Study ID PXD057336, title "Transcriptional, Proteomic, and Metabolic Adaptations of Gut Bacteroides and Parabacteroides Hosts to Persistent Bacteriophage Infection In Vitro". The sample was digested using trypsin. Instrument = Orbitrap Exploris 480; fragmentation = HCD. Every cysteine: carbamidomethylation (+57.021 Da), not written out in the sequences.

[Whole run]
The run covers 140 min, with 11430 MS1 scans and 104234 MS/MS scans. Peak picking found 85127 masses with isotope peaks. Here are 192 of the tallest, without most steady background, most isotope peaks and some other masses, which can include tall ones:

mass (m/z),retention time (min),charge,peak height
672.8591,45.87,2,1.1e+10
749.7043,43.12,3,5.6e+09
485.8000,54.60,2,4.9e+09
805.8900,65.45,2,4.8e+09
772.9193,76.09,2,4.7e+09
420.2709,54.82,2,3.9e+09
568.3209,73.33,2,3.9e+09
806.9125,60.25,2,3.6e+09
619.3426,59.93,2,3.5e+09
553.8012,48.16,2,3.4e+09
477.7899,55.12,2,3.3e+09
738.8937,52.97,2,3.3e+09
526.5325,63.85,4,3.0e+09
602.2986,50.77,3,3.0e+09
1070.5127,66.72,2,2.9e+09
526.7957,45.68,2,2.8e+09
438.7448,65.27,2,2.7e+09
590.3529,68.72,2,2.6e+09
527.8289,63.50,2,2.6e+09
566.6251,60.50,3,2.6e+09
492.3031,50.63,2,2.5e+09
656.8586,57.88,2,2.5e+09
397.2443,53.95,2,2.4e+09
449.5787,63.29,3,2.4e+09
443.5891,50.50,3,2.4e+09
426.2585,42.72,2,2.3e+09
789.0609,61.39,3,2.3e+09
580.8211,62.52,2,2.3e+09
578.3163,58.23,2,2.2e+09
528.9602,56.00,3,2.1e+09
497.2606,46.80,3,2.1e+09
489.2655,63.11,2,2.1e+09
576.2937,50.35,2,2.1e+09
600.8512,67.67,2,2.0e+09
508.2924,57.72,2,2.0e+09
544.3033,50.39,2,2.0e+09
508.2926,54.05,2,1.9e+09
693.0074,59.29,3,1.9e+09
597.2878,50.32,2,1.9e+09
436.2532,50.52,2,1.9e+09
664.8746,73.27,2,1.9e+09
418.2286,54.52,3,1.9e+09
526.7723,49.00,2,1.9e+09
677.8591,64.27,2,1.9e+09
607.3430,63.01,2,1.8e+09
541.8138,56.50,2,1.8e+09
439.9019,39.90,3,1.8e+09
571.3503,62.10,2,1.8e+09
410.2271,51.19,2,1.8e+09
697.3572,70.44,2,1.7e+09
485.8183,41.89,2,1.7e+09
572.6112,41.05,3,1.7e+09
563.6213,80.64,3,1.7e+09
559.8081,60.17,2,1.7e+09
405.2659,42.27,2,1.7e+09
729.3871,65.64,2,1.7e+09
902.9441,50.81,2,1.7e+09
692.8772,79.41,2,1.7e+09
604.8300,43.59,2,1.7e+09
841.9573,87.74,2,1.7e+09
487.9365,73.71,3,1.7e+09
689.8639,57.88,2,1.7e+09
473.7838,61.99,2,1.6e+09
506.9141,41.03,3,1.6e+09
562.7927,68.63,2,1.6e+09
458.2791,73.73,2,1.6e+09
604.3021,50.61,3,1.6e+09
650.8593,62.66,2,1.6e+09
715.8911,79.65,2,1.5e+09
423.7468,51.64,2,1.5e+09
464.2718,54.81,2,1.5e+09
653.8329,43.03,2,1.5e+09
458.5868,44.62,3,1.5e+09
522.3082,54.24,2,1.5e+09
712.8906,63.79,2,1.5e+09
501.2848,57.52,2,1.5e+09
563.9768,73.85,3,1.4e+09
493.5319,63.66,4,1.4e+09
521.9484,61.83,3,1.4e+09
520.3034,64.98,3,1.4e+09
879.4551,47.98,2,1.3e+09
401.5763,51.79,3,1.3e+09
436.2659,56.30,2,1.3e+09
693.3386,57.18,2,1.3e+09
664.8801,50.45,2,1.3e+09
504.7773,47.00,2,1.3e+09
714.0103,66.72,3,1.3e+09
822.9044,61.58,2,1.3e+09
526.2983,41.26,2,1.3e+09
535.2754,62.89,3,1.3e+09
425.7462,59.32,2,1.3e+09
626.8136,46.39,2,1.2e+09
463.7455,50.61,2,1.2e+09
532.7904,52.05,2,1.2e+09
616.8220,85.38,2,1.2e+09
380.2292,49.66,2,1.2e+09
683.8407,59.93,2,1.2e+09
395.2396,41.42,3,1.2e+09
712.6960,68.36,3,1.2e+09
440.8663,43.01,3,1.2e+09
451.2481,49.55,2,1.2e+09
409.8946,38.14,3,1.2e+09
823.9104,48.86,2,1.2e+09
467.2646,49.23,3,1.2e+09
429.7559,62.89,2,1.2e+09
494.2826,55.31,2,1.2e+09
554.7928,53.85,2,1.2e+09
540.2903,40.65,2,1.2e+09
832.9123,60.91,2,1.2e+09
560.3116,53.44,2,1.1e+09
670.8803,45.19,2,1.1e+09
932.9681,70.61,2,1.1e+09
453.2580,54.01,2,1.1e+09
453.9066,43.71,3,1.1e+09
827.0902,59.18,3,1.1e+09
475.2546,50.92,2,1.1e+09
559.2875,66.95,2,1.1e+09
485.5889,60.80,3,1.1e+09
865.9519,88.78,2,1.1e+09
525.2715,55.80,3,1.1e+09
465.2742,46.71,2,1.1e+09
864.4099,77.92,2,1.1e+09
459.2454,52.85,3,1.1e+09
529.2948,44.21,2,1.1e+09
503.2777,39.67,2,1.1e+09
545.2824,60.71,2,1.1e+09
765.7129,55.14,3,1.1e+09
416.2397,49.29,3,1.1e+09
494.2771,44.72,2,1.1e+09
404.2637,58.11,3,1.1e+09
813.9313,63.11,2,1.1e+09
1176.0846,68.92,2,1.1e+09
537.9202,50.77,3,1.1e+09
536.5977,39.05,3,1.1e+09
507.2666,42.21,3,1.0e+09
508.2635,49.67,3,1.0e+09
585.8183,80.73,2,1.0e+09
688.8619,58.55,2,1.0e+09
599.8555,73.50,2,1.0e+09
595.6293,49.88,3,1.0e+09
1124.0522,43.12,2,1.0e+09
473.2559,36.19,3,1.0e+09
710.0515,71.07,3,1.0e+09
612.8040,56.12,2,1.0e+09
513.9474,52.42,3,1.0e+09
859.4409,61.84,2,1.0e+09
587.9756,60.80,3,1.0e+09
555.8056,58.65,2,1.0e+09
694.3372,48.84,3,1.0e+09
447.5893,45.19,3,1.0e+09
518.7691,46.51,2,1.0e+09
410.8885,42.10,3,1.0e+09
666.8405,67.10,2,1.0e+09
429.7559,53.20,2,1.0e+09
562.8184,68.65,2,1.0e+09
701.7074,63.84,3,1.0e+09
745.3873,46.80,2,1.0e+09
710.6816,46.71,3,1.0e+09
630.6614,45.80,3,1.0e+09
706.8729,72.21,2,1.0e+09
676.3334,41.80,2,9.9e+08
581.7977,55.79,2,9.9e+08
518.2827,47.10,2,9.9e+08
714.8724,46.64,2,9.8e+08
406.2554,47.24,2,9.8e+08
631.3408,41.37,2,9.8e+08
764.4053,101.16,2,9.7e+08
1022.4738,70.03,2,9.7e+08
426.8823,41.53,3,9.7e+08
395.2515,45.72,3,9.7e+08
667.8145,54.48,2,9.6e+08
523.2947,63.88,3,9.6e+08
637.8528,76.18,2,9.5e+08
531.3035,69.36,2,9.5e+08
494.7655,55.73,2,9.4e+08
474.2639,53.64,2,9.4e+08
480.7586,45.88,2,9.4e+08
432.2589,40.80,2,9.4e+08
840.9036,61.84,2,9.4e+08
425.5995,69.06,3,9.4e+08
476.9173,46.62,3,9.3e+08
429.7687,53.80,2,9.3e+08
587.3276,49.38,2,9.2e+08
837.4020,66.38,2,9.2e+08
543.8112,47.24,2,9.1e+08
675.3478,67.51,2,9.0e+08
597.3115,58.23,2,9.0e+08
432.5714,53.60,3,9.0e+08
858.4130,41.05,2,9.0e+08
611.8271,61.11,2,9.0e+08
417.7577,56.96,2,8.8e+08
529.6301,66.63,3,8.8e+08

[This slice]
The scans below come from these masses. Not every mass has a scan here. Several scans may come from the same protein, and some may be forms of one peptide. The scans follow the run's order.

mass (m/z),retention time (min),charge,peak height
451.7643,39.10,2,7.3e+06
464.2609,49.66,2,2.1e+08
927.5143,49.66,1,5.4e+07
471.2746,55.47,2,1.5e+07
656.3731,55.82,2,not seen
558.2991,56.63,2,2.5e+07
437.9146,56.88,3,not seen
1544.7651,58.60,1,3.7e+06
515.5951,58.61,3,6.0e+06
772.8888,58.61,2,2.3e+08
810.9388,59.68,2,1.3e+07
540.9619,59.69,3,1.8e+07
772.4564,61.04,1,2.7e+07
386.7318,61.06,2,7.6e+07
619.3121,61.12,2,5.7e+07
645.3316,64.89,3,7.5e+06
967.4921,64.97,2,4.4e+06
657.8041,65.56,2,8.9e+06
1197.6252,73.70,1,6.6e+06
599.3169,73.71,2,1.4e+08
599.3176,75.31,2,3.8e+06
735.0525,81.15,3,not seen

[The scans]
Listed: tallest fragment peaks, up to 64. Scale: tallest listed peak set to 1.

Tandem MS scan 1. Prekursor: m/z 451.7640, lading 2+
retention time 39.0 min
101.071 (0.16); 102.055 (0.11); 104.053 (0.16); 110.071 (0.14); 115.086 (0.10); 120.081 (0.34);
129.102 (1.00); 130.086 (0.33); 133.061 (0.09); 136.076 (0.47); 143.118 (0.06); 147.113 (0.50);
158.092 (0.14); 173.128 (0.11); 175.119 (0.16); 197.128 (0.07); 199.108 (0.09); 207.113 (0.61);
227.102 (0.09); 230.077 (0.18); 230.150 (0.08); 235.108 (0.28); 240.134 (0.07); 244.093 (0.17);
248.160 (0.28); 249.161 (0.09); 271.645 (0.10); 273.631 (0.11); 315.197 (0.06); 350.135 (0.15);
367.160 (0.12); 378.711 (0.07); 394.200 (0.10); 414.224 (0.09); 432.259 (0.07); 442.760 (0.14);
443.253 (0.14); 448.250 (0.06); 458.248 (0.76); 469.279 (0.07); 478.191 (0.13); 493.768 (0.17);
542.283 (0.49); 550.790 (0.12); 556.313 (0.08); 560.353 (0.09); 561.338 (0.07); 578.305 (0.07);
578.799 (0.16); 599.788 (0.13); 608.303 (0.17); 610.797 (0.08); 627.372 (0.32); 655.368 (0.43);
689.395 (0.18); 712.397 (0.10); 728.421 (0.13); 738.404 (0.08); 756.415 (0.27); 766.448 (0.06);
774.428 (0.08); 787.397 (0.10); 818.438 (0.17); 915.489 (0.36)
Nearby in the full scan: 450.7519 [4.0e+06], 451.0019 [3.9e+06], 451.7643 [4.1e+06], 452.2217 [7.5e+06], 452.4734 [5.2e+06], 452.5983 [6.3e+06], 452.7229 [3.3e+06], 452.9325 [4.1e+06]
Potential peptides:
1. RWAQLTK	80%
Source protein: Multifunctional fusion protein (secF, A0A3E4L2A3, Bacteroides intestinalis), if the peptide is right
Matched peaks: imm(Q) 101.071, y1-H2O 129.102, y1-NH3 130.086, y1 147.113, y2-H2O 230.150, y2 248.160, b4(2+) 271.645, b6(2+) 378.711, b3 414.224, p-H2O(2+) 442.760, p-NH3(2+) 443.253, b4 542.283, a5 627.372, b5 655.368, a6 728.421, b6-H2O 738.404, b6 756.415

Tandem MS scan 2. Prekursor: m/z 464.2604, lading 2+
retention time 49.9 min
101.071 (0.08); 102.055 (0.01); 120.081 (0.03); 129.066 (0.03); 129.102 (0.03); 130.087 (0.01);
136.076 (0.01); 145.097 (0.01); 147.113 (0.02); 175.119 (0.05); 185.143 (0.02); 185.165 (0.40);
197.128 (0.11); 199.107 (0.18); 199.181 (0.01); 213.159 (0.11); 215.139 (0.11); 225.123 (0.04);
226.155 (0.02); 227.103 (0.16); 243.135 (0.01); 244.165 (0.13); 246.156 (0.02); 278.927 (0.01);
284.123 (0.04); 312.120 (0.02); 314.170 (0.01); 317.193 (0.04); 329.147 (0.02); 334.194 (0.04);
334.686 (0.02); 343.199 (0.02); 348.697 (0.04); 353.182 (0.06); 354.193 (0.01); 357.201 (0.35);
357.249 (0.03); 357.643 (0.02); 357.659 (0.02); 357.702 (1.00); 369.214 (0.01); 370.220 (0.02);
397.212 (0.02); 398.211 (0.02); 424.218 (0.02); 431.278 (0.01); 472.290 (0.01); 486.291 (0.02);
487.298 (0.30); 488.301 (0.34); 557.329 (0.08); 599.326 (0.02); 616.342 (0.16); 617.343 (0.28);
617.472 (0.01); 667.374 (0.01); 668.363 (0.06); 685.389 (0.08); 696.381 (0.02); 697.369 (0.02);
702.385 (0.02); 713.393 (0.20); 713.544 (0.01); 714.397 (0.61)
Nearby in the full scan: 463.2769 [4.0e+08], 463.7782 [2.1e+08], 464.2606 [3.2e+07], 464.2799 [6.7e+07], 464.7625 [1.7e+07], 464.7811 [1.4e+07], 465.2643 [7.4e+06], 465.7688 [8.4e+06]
Potential peptides:
1. EIQAELPK	90%
Source protein: Multifunctional fusion protein (secF, A0A3E4L2A3, Bacteroides intestinalis)
Matched peaks: imm(Q) 101.071, a1 102.055, y1-H2O 129.102, y1-NH3 130.087, y1 147.113, a2 215.139, b2-H2O 225.123, y2-H2O 226.155, b2 243.135, y2 244.165, y6-H2O(2+) 334.194, y6-NH3(2+) 334.686, y6(2+) 343.199, b3-H2O 353.182, y3 357.249, b4-H2O 424.218, y4 486.291, y5 557.329, y6-H2O 667.374, y6-NH3 668.363, y6 685.389
Probable second peptide in the scan: LVPEGIAAR/2 at m/z 463.28, with y1 175.119, b2 213.159, y2 246.156, y3 317.193, y5 487.298, y6 616.342, y7 713.393

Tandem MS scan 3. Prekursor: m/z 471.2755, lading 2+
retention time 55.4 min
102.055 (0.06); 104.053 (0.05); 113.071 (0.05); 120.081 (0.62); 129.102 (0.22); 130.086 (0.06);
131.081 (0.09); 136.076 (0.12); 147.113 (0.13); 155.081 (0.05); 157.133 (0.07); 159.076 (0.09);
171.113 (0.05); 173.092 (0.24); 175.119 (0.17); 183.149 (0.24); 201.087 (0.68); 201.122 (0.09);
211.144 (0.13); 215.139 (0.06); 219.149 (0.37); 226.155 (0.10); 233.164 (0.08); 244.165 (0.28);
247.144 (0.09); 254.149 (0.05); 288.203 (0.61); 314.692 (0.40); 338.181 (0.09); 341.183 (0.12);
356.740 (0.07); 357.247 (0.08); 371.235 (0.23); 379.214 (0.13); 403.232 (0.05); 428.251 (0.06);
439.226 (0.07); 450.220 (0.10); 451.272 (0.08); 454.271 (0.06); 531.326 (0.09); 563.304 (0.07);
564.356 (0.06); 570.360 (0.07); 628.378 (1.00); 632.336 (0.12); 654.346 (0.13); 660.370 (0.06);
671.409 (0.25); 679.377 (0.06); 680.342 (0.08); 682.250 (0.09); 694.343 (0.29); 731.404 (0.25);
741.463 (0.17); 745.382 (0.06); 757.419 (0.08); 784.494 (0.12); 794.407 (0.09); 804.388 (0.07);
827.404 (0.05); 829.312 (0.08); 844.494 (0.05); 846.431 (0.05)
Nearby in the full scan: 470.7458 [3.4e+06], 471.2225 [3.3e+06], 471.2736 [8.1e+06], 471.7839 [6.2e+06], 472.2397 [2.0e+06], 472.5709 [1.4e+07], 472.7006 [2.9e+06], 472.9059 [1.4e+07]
Potential peptides:
1. AELPKDLR	99%
Source protein: Multifunctional fusion protein (secF, A0A3E4L2A3, Bacteroides intestinalis)
Matched peaks: imm(E) 102.055, a2 173.092, y1 175.119, b2 201.087, y2 288.203, y5(2+) 314.692, int. PKD 341.183, y6(2+) 371.235, y3 403.232, y4 531.326, y5 628.378, b6 654.346, y6 741.463
Probable second peptide in the scan: GTLTNVLPK/2 at m/z 471.78, with y1 147.113, b2 159.076, y2 244.165, y3 357.247, y5 570.360, y6 671.409, y7 784.494

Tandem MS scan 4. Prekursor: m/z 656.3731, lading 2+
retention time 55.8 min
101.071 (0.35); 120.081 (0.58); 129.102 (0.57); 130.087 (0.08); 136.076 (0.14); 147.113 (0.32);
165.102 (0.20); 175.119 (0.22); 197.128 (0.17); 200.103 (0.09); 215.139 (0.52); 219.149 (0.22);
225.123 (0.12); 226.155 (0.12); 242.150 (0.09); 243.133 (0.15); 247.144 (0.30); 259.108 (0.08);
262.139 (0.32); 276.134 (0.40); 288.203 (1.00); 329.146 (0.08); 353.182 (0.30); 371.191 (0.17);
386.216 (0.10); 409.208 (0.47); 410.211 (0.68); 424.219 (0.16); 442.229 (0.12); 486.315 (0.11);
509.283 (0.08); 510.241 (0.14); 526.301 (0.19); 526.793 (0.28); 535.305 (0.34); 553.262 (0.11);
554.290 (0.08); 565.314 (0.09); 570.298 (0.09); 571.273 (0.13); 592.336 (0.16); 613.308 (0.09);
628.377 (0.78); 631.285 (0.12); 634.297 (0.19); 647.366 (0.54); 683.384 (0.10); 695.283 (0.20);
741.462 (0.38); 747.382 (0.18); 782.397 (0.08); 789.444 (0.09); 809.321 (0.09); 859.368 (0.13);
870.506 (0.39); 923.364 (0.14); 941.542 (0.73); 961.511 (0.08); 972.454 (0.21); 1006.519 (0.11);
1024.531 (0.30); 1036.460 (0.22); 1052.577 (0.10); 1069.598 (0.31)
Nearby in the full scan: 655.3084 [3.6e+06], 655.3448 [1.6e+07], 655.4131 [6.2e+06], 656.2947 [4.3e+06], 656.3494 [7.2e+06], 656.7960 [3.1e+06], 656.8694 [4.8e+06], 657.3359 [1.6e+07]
Relative to scan 3, the neutral mass is about 370.20 Da heavier. Recurring here: scan 3's y1, y2, y5 and y6. Moved by the same mass: scan 3's b2 to 571.273 (b5 here), b6 to 1024.531 (b9 here).
Potential peptides:
1. EIQAELPKDLR	90%
Source protein: Multifunctional fusion protein (secF, A0A3E4L2A3, Bacteroides intestinalis)
Matched peaks: imm(Q) 101.071, y1 175.119, int. QA 200.103, a2 215.139, b2-H2O 225.123, int. PK 226.155, int. IQ 242.150, b2 243.133, y2 288.203, int. QAE 329.146, b3-H2O 353.182, b3 371.191, b4-H2O 424.219, b4 442.229, y9-H2O(2+) 526.301, y9-NH3(2+) 526.793, y9(2+) 535.305, b5-H2O 553.262, b5 571.273, y5 628.377, p-H2O(2+) 647.366, y6 741.462, y7 870.506, y8 941.542, b9-H2O 1006.519, b9 1024.531, y9-NH3 1052.577, y9 1069.598
Probable second peptide in the scan: LKDAHPGSTVTILTM[Oxidation]GPGR/3 at m/z 656.35, with y4 386.216, y6 634.297, y7 747.382, y9 961.511

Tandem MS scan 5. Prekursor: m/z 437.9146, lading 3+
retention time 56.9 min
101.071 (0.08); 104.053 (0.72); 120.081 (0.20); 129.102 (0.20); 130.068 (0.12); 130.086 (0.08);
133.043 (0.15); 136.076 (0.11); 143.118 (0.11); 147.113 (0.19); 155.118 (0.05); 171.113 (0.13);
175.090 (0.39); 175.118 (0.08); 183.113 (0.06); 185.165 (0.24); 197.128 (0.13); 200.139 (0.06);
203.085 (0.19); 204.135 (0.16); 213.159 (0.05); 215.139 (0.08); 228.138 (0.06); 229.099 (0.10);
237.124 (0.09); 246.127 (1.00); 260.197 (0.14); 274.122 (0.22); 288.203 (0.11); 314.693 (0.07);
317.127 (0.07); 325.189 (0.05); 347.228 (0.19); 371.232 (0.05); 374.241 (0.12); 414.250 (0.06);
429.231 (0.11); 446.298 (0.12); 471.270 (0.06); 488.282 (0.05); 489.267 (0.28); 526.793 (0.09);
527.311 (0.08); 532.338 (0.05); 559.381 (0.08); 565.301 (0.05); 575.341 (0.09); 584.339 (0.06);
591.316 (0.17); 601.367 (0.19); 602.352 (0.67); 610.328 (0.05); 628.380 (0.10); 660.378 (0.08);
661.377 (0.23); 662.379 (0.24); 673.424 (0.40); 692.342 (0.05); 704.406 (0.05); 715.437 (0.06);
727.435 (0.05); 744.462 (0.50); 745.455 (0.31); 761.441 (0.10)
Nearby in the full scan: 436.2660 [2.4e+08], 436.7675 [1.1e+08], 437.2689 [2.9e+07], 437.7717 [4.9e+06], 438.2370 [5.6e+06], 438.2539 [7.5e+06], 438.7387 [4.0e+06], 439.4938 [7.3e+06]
The same neutral mass as scan 4, at another charge. The peaks in common include that scan's y1, y2 and y5.
Potential peptides:
1. EIQAELPKDLR	70%
Source protein: Multifunctional fusion protein (secF, A0A3E4L2A3, Bacteroides intestinalis), if the peptide is right
Matched peaks: imm(Q) 101.071, y1 175.118, a2 215.139, y2 288.203, y5(2+) 314.693, y6(2+) 371.232, y8(2+) 471.270, y9-NH3(2+) 526.793, y5 628.380

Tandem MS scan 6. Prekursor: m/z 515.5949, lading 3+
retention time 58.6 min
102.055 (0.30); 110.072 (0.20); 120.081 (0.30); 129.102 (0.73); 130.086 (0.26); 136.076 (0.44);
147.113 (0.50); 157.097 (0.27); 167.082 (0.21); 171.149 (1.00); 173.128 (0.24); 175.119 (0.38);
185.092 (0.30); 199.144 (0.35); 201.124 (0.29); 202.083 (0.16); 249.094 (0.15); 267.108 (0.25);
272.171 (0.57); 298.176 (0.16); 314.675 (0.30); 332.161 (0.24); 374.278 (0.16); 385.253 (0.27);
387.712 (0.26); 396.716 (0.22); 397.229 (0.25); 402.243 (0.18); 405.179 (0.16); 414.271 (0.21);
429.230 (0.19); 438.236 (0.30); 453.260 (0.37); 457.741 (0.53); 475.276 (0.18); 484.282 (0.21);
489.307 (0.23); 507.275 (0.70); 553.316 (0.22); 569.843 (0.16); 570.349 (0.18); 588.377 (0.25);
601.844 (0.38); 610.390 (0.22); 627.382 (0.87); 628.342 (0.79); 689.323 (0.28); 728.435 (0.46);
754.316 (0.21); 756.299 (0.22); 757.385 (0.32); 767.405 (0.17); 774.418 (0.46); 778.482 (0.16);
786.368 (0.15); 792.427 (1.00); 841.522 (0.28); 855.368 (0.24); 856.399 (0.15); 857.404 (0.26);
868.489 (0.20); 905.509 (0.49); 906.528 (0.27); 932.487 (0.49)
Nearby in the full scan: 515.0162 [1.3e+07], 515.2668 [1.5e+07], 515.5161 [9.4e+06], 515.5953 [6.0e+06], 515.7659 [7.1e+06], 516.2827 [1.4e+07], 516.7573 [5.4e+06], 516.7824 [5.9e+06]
Potential peptides:
1. VQFENAVEPEQVR	90%
Source protein: Multifunctional fusion protein (secF, A0A3E4L2A3, Bacteroides intestinalis)
Matched peaks: imm(E) 102.055, imm(F) 120.081, y1 175.119, y5(2+) 314.675, y3 402.243, y5 628.342, b6 689.323, y6 757.385
Probable second peptide in the scan: VVEHECTPSILGM[Oxidation]VDKVK/4 at m/z 515.02, with y1 147.113, b2 199.144, y3 374.278, y4 489.307, y5 588.377, b6 754.316, y7 792.427, b7 855.368, y8 905.509

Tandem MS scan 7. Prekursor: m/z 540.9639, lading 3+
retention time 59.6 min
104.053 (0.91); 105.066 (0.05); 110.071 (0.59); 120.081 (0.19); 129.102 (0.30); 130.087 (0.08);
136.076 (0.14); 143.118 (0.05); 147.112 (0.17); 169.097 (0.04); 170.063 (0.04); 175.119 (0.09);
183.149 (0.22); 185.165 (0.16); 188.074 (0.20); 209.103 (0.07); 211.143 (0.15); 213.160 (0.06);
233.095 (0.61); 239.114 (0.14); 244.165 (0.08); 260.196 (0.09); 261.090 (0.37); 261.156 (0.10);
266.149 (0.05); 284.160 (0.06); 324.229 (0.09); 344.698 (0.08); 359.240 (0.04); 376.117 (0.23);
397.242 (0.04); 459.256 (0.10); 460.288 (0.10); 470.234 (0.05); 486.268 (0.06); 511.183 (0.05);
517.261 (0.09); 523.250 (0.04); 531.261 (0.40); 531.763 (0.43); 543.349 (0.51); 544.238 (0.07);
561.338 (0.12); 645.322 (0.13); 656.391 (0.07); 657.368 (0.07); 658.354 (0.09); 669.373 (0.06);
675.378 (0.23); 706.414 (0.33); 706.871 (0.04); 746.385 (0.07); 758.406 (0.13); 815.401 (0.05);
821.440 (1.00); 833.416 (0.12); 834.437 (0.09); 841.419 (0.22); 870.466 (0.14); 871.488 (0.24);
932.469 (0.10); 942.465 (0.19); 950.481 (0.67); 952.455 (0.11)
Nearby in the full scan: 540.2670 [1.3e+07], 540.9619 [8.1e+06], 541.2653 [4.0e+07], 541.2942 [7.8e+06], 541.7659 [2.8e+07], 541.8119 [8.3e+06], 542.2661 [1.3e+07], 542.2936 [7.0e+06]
Potential peptides:
1. KQLFNDSLNTTLAR	90%
Source protein: Multifunctional fusion protein (secF, A0A3E4L2A3, Bacteroides intestinalis)
Matched peaks: b2-H2O(2+) 120.081, y1 175.119, y3 359.240, y4 460.288, y5 561.338, y6-H2O 657.368, y6-NH3 658.354, y6 675.378, b6 746.385, b7-H2O 815.401, b7 833.416
Probable second peptide in the scan: MEDYPSVLK/2 at m/z 541.26, with y1 147.112, y2 260.196, b2 261.090, b3 376.117, y5 543.349, y6 706.414, y7 821.440, y8 950.481

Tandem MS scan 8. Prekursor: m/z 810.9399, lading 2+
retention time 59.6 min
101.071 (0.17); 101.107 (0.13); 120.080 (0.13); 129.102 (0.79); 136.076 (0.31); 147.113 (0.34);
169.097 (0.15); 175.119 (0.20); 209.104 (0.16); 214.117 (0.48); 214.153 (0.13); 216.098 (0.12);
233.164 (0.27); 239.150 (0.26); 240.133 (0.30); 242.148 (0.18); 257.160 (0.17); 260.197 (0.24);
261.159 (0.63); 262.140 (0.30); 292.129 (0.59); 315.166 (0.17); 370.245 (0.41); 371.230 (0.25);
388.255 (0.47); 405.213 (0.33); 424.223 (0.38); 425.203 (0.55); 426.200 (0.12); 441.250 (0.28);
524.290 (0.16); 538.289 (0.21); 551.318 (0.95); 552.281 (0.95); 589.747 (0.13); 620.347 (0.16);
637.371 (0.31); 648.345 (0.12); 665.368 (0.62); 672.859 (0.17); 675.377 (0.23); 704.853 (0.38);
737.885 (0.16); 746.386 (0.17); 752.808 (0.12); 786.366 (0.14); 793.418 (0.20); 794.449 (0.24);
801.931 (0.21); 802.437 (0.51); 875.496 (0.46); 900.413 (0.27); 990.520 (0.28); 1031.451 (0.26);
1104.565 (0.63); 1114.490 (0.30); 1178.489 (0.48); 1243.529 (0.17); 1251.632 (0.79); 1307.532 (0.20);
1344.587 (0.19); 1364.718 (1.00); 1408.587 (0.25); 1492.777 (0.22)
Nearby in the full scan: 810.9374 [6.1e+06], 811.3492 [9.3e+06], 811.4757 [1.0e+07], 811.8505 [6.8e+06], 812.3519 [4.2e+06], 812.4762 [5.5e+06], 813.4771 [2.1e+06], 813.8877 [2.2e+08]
The same neutral mass as scan 7, in a different charge state and at about the same time. Recurring here: that scan's b6, y1 and y6.
Potential peptides:
1. KQLFNDSLNTTLAR	99%
Source protein: Multifunctional fusion protein (secF, A0A3E4L2A3, Bacteroides intestinalis)
Matched peaks: imm(Q) 101.071, a1 101.107, imm(F) 120.080, y1 175.119, b2-H2O 239.150, b2-NH3 240.133, b2 257.160, b3 370.245, y6 675.377, y13-H2O(2+) 737.885, b6 746.386, p-H2O(2+) 801.931, y8 875.496, y9 990.520, y10 1104.565, y11 1251.632, y12 1364.718, y13 1492.777
Probable second peptide in the scan: VNTEM[Oxidation]MNTM[Oxidation]IYDK/2 at m/z 811.35, with y1 147.113, b2 214.117, y2 262.140, b3 315.166, y3 425.203, y4 538.289, y6 786.366, y7 900.413, y8 1031.451, y9 1178.489, y10 1307.532, y11 1408.587

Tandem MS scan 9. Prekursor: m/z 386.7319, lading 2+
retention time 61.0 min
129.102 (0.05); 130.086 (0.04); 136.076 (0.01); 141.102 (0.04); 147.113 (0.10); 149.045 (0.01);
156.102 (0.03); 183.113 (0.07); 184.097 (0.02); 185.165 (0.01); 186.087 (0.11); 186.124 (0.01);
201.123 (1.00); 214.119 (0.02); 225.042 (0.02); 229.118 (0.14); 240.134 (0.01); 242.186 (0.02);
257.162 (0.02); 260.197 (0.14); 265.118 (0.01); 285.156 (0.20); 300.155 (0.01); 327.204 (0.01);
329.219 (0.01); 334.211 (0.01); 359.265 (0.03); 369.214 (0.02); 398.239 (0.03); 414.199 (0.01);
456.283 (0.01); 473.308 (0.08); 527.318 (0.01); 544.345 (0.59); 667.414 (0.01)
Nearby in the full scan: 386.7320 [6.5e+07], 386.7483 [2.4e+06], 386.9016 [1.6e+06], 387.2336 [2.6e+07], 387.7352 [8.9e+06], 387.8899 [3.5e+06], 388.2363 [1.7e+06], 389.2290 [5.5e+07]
Potential peptides:
1. DLANVLK	99%
Source protein: Multifunctional fusion protein (secF, A0A3E4L2A3, Bacteroides intestinalis)
Matched peaks: y1-H2O 129.102, y1-NH3 130.086, y1 147.113, int. AN 186.087, int. NV-CO 186.124, a2 201.123, int. NV 214.119, b2 229.118, y2-H2O 242.186, y2 260.197, int. ANV 285.156, b3 300.155, int. NVL 327.204, y6(2+) 329.219, y3 359.265, int. LANV 398.239, b4 414.199, y4-NH3 456.283, y4 473.308, y5-NH3 527.318, y5 544.345

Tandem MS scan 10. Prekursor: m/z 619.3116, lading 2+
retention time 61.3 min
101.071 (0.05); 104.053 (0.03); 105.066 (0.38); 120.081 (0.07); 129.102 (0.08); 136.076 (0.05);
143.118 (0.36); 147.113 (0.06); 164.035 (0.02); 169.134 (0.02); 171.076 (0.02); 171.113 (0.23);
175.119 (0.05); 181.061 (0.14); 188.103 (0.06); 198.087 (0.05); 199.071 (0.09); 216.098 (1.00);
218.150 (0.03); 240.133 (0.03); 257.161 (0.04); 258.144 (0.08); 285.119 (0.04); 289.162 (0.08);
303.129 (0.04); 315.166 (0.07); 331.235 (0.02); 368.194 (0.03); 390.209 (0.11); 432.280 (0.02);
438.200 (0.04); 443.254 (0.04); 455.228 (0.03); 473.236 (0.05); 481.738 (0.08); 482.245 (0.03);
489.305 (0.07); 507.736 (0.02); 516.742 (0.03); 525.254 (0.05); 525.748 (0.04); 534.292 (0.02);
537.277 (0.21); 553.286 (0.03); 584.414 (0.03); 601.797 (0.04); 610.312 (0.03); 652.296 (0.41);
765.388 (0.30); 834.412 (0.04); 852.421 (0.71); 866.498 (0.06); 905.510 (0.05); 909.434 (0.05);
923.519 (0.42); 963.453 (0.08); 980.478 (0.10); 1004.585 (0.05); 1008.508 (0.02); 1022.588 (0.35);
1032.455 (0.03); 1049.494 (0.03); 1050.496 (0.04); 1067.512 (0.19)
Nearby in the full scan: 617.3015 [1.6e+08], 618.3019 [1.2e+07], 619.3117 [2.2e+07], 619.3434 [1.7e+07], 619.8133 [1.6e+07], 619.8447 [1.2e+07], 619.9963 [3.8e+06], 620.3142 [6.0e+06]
Potential peptides:
1. GLSQSIDFTGGR	99%
Source protein: Multifunctional fusion protein (secF, A0A3E4L2A3, Bacteroides intestinalis)
Matched peaks: imm(Q) 101.071, imm(F) 120.081, a2 143.118, b2 171.113, y1 175.119, b3-H2O 240.133, b3 258.144, int. SQS-H2O 285.119, y3 289.162, int. SQS 303.129, b4-H2O 368.194, y4 390.209, b5-H2O 455.228, b5 473.236, y9-H2O(2+) 481.738, y10-H2O(2+) 525.254, y10-NH3(2+) 525.748, y5 537.277, p-H2O(2+) 610.312, y7 765.388, y8-H2O 834.412, y8 852.421, y9-NH3 963.453, y9 980.478, y10-H2O 1049.494, y10-H2O 13C 1050.496, y10 1067.512
Probable second peptide in the scan: SQVGTLYGTLAK/2 at m/z 619.34, with y1 147.113, b2 216.098, y2 218.150, b3 315.166, y3 331.235, y4 432.280, y5 489.305, y8 866.498, y9 923.519, y10 1022.588

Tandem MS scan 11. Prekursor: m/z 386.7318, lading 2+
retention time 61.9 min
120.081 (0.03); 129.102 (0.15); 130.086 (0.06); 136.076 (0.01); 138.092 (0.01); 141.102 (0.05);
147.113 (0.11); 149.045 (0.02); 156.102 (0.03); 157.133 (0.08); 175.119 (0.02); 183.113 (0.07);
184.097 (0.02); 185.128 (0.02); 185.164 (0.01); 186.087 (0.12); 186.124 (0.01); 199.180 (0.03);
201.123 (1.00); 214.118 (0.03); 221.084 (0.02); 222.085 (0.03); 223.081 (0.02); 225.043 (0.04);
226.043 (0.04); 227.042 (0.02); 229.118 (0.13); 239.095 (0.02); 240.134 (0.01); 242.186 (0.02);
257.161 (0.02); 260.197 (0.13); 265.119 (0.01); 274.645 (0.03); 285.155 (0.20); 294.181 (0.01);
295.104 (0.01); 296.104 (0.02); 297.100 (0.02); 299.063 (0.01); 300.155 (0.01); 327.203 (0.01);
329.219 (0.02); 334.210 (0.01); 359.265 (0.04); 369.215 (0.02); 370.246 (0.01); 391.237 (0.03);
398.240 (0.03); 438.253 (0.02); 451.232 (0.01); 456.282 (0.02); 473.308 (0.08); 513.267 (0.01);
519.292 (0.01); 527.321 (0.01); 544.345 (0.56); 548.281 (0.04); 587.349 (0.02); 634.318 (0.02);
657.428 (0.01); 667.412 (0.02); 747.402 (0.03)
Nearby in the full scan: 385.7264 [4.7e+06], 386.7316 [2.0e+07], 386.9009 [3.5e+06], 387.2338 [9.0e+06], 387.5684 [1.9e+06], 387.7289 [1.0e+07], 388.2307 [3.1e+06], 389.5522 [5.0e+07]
Same precursor as scan 9. Shared peaks include that scan's b2, b3, y1, y2, y3, y4, y5 and y6(2+).
Potential peptides:
1. DLANVLK	99%
Source protein: Multifunctional fusion protein (secF, A0A3E4L2A3, Bacteroides intestinalis)
Matched peaks: y1-H2O 129.102, y1-NH3 130.086, y1 147.113, int. LA-CO 157.133, int. LA 185.128, int. AN 186.087, int. NV-CO 186.124, a2 201.123, int. NV 214.118, b2 229.118, y2-H2O 242.186, y2 260.197, int. ANV 285.155, b3 300.155, int. NVL 327.203, y6(2+) 329.219, y3 359.265, int. LANV 398.240, y4-NH3 456.282, y4 473.308, b5 513.267, y5-NH3 527.321, y5 544.345, y6 657.428

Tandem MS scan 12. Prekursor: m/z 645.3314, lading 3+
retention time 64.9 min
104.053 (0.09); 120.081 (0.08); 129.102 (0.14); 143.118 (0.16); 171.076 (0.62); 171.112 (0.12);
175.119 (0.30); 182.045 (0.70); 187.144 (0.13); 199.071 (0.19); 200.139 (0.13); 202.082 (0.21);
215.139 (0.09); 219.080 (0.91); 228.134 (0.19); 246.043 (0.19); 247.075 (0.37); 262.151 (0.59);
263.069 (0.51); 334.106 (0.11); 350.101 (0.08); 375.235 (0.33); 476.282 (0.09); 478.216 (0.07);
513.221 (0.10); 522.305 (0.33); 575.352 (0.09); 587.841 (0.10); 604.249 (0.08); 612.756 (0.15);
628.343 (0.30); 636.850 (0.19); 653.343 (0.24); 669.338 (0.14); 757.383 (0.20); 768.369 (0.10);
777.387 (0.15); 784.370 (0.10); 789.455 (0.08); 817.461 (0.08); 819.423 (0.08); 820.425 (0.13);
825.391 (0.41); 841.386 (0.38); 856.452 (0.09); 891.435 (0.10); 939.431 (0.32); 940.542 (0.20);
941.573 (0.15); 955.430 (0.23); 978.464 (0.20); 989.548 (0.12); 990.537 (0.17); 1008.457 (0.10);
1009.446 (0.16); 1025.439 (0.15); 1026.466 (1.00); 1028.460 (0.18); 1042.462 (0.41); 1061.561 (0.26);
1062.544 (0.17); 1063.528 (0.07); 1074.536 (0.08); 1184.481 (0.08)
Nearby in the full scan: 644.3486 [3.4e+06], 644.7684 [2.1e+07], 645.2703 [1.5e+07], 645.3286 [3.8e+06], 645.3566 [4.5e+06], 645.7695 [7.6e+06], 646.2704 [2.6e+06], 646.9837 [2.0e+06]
Relative to scan 6, this peptide measures about 389.21 Da heavier. Recurring here: scan 6's y1, y5 and y6.
Potential peptides:
1. NFKVQFENAVEPEQVR	90%
Source protein: Multifunctional fusion protein (secF, A0A3E4L2A3, Bacteroides intestinalis)
Matched peaks: imm(F) 120.081, y1 175.119, y5 628.343, y6 757.383, y7 856.452
Probable second peptide in the scan: DM[Oxidation]SNGDMFLSR/2 at m/z 644.77, with y2 262.151, b2 263.069, b3 350.101, y3 375.235, y4 522.305, y5 653.343, y6 768.369, y7 825.391, y8 939.431, y9 1026.466

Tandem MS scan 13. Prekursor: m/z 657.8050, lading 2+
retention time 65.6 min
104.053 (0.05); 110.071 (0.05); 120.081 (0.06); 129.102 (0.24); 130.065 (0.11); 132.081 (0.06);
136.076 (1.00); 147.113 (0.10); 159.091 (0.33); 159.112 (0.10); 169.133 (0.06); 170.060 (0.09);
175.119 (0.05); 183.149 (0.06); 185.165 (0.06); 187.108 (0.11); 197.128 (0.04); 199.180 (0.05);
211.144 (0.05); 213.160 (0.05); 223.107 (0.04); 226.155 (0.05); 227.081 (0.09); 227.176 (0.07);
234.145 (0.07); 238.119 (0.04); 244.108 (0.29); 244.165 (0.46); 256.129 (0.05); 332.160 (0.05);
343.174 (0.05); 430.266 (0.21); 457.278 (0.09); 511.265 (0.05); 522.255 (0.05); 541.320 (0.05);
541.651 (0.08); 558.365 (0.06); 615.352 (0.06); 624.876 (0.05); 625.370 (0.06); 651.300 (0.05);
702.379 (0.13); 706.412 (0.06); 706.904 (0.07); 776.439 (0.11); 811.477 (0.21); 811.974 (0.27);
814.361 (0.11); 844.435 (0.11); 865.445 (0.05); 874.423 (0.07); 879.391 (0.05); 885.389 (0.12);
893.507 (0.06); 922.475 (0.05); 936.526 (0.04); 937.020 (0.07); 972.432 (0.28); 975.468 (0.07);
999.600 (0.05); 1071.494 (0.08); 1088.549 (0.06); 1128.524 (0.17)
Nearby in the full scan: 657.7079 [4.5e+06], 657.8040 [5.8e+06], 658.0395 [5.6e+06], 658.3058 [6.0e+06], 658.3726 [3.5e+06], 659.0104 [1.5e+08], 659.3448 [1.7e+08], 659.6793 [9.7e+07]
Potential peptides:
1. WGVSAYEYDPK	99%
Source protein: Multifunctional fusion protein (secF, A0A3E4L2A3, Bacteroides intestinalis)
Matched peaks: y1-H2O 129.102, imm(Y) 136.076, y1 147.113, imm(W) 159.091, int. VS-CO 159.112, int. VS 187.108, y2-H2O 226.155, b2 244.108, y2 244.165, b3 343.174, y4 522.255, y5 651.300, y6 814.361, y7 885.389, y8 972.432, y9 1071.494, y10 1128.524

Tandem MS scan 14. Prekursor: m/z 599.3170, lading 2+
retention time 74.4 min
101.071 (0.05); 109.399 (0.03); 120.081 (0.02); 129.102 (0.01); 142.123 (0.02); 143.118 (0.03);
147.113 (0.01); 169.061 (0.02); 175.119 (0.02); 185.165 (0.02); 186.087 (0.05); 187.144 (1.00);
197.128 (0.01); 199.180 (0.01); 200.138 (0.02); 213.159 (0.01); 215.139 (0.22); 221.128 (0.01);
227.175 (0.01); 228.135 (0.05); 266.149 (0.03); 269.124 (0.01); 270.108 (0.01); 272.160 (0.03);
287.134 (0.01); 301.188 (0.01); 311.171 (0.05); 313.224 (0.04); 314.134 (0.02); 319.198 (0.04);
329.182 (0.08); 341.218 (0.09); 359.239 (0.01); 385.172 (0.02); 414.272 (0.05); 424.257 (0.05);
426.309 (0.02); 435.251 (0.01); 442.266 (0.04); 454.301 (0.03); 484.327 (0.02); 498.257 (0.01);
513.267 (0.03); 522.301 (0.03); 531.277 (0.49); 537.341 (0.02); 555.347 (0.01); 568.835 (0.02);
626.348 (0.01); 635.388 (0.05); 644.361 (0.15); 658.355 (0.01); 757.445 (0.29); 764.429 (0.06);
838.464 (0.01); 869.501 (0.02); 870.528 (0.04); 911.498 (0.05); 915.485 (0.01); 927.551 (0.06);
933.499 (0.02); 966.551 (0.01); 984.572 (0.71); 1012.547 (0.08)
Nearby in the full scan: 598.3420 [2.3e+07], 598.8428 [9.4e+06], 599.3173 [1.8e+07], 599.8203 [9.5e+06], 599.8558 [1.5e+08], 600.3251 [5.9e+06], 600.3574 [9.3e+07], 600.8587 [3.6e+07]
Potential peptides:
1. GQTFELYAIR	90%
Source protein: Multifunctional fusion protein (secF, A0A3E4L2A3, Bacteroides intestinalis)
Matched peaks: imm(Q) 101.071, imm(F) 120.081, b2-NH3 169.061, y1 175.119, b2 186.087, b3-H2O 269.124, b3-NH3 270.108, b3 287.134, y3 359.239, y4 522.301, y5 635.388, y6 764.429, y7 911.498, y8 1012.547
Probable second peptide in the scan: TIGGIIIPDTAK/2 at m/z 599.86, with y1 147.113, b2 215.139, b3 272.160, y3 319.198, b4 329.182, b5 442.266, y5 531.277, b6 555.347, y6 644.361, y7 757.445, y8 870.528, y9 927.551, y10 984.572

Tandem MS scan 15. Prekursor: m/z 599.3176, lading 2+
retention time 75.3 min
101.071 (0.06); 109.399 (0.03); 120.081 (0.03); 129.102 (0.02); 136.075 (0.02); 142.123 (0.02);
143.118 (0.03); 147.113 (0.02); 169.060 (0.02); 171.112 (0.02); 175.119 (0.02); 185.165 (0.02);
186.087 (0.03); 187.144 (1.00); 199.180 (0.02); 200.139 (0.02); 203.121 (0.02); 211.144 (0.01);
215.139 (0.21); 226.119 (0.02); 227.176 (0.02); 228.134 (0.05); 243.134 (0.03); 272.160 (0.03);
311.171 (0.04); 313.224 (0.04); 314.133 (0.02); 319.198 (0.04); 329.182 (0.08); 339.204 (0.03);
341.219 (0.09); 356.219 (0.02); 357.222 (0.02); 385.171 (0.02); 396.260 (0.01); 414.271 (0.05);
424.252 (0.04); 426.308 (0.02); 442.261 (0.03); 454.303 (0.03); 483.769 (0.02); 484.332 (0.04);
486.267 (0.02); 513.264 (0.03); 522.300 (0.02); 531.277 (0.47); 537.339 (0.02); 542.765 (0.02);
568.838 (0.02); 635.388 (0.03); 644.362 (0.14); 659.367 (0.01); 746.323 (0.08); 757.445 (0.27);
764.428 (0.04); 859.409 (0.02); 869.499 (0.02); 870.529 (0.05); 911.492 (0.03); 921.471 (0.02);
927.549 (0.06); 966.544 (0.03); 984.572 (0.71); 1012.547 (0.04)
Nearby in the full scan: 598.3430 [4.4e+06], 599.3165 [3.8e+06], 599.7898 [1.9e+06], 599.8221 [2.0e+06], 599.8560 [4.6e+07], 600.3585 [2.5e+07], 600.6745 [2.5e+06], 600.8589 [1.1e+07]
The same precursor as scan 14. Shared peaks include that scan's b2, y1, y4, y5, y6, y7 and y8.
Potential peptides:
1. GQTFELYAIR	90%
Source protein: Multifunctional fusion protein (secF, A0A3E4L2A3, Bacteroides intestinalis)
Matched peaks: imm(Q) 101.071, imm(F) 120.081, imm(Y) 136.075, b2-NH3 169.060, y1 175.119, b2 186.087, y4 522.300, y5 635.388, y6 764.428, y7 911.492, y8 1012.547
Probable second peptide in the scan: TIGGIIIPDTAK/2 at m/z 599.86, with y1 147.113, b2 215.139, b3 272.160, y3 319.198, b4 329.182, y5 531.277, y6 644.362, y7 757.445, y8 870.529, y9 927.549, y10 984.572

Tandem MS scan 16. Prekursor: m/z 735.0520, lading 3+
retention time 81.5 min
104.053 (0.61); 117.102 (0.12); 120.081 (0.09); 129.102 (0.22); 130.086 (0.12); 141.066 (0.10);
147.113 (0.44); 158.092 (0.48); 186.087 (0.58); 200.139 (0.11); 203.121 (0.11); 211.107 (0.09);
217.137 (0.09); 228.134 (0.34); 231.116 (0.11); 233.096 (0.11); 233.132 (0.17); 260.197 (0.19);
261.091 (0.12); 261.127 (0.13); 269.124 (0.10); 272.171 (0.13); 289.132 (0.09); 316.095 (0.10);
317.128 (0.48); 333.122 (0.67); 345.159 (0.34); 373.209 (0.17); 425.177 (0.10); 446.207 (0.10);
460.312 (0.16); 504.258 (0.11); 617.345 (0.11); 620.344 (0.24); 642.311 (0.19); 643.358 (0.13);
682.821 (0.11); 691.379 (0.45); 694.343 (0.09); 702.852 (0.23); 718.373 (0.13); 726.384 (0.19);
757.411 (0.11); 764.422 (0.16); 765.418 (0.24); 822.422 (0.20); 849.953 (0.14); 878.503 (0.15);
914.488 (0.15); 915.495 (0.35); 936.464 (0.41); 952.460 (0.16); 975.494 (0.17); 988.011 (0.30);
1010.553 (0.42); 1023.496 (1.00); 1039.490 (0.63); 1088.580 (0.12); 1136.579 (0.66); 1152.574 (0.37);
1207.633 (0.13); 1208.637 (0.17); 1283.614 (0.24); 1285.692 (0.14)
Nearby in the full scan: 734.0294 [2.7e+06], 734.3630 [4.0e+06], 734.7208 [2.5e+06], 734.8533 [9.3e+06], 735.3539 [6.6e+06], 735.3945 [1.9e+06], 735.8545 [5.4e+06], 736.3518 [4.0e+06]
Potential peptides:
1. VQFENAVEPEQVRELISSK via the M+1 peak	90%
Source protein: Multifunctional fusion protein (secF, A0A3E4L2A3, Bacteroides intestinalis)
Matched peaks: imm(F) 120.081, y1-H2O 129.102, y1-NH3 130.086, y1 147.113, a2 200.139, b2-NH3 211.107, b2 228.134, y11(2+) 643.358, y13(2+) 757.411, y15(2+) 849.953, y17(2+) 988.011

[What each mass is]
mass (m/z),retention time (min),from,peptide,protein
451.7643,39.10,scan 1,RWAQLTK (uncertain),"secF, if the peptide is right"
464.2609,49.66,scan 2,EIQAELPK,secF
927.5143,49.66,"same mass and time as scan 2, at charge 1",EIQAELPK,secF
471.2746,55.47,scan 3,AELPKDLR,secF
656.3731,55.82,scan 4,EIQAELPKDLR,secF
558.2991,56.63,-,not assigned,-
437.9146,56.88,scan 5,EIQAELPKDLR (uncertain),"secF, if the peptide is right"
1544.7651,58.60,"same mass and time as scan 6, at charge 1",VQFENAVEPEQVR,secF
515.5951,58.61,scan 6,VQFENAVEPEQVR,secF
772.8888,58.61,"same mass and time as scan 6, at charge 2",VQFENAVEPEQVR,secF
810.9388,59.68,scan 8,KQLFNDSLNTTLAR,secF
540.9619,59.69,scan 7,KQLFNDSLNTTLAR,secF
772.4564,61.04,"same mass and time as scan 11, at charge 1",DLANVLK,secF
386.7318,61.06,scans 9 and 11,DLANVLK,secF
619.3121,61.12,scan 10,GLSQSIDFTGGR,secF
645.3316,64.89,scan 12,NFKVQFENAVEPEQVR,secF
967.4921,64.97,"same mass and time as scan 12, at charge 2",NFKVQFENAVEPEQVR,secF
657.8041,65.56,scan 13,WGVSAYEYDPK,secF
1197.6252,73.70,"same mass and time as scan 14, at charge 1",GQTFELYAIR,secF
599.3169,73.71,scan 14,GQTFELYAIR,secF
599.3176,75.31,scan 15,GQTFELYAIR,secF
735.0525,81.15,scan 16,VQFENAVEPEQVRELISSK via the M+1 peak,secF

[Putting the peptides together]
- Scans 2, 3, 4, 6, 7, 8, 9, 10, 11, 12, 13, 14, 15 and 16: 11 peptides of Multifunctional fusion protein (secF, A0A3E4L2A3, Bacteroides intestinalis). These scans cover residues 343-353, 356-376, 466-472, 704-737 and 919-932 of its 999 residues. Scans 1 and 5 may belong here too.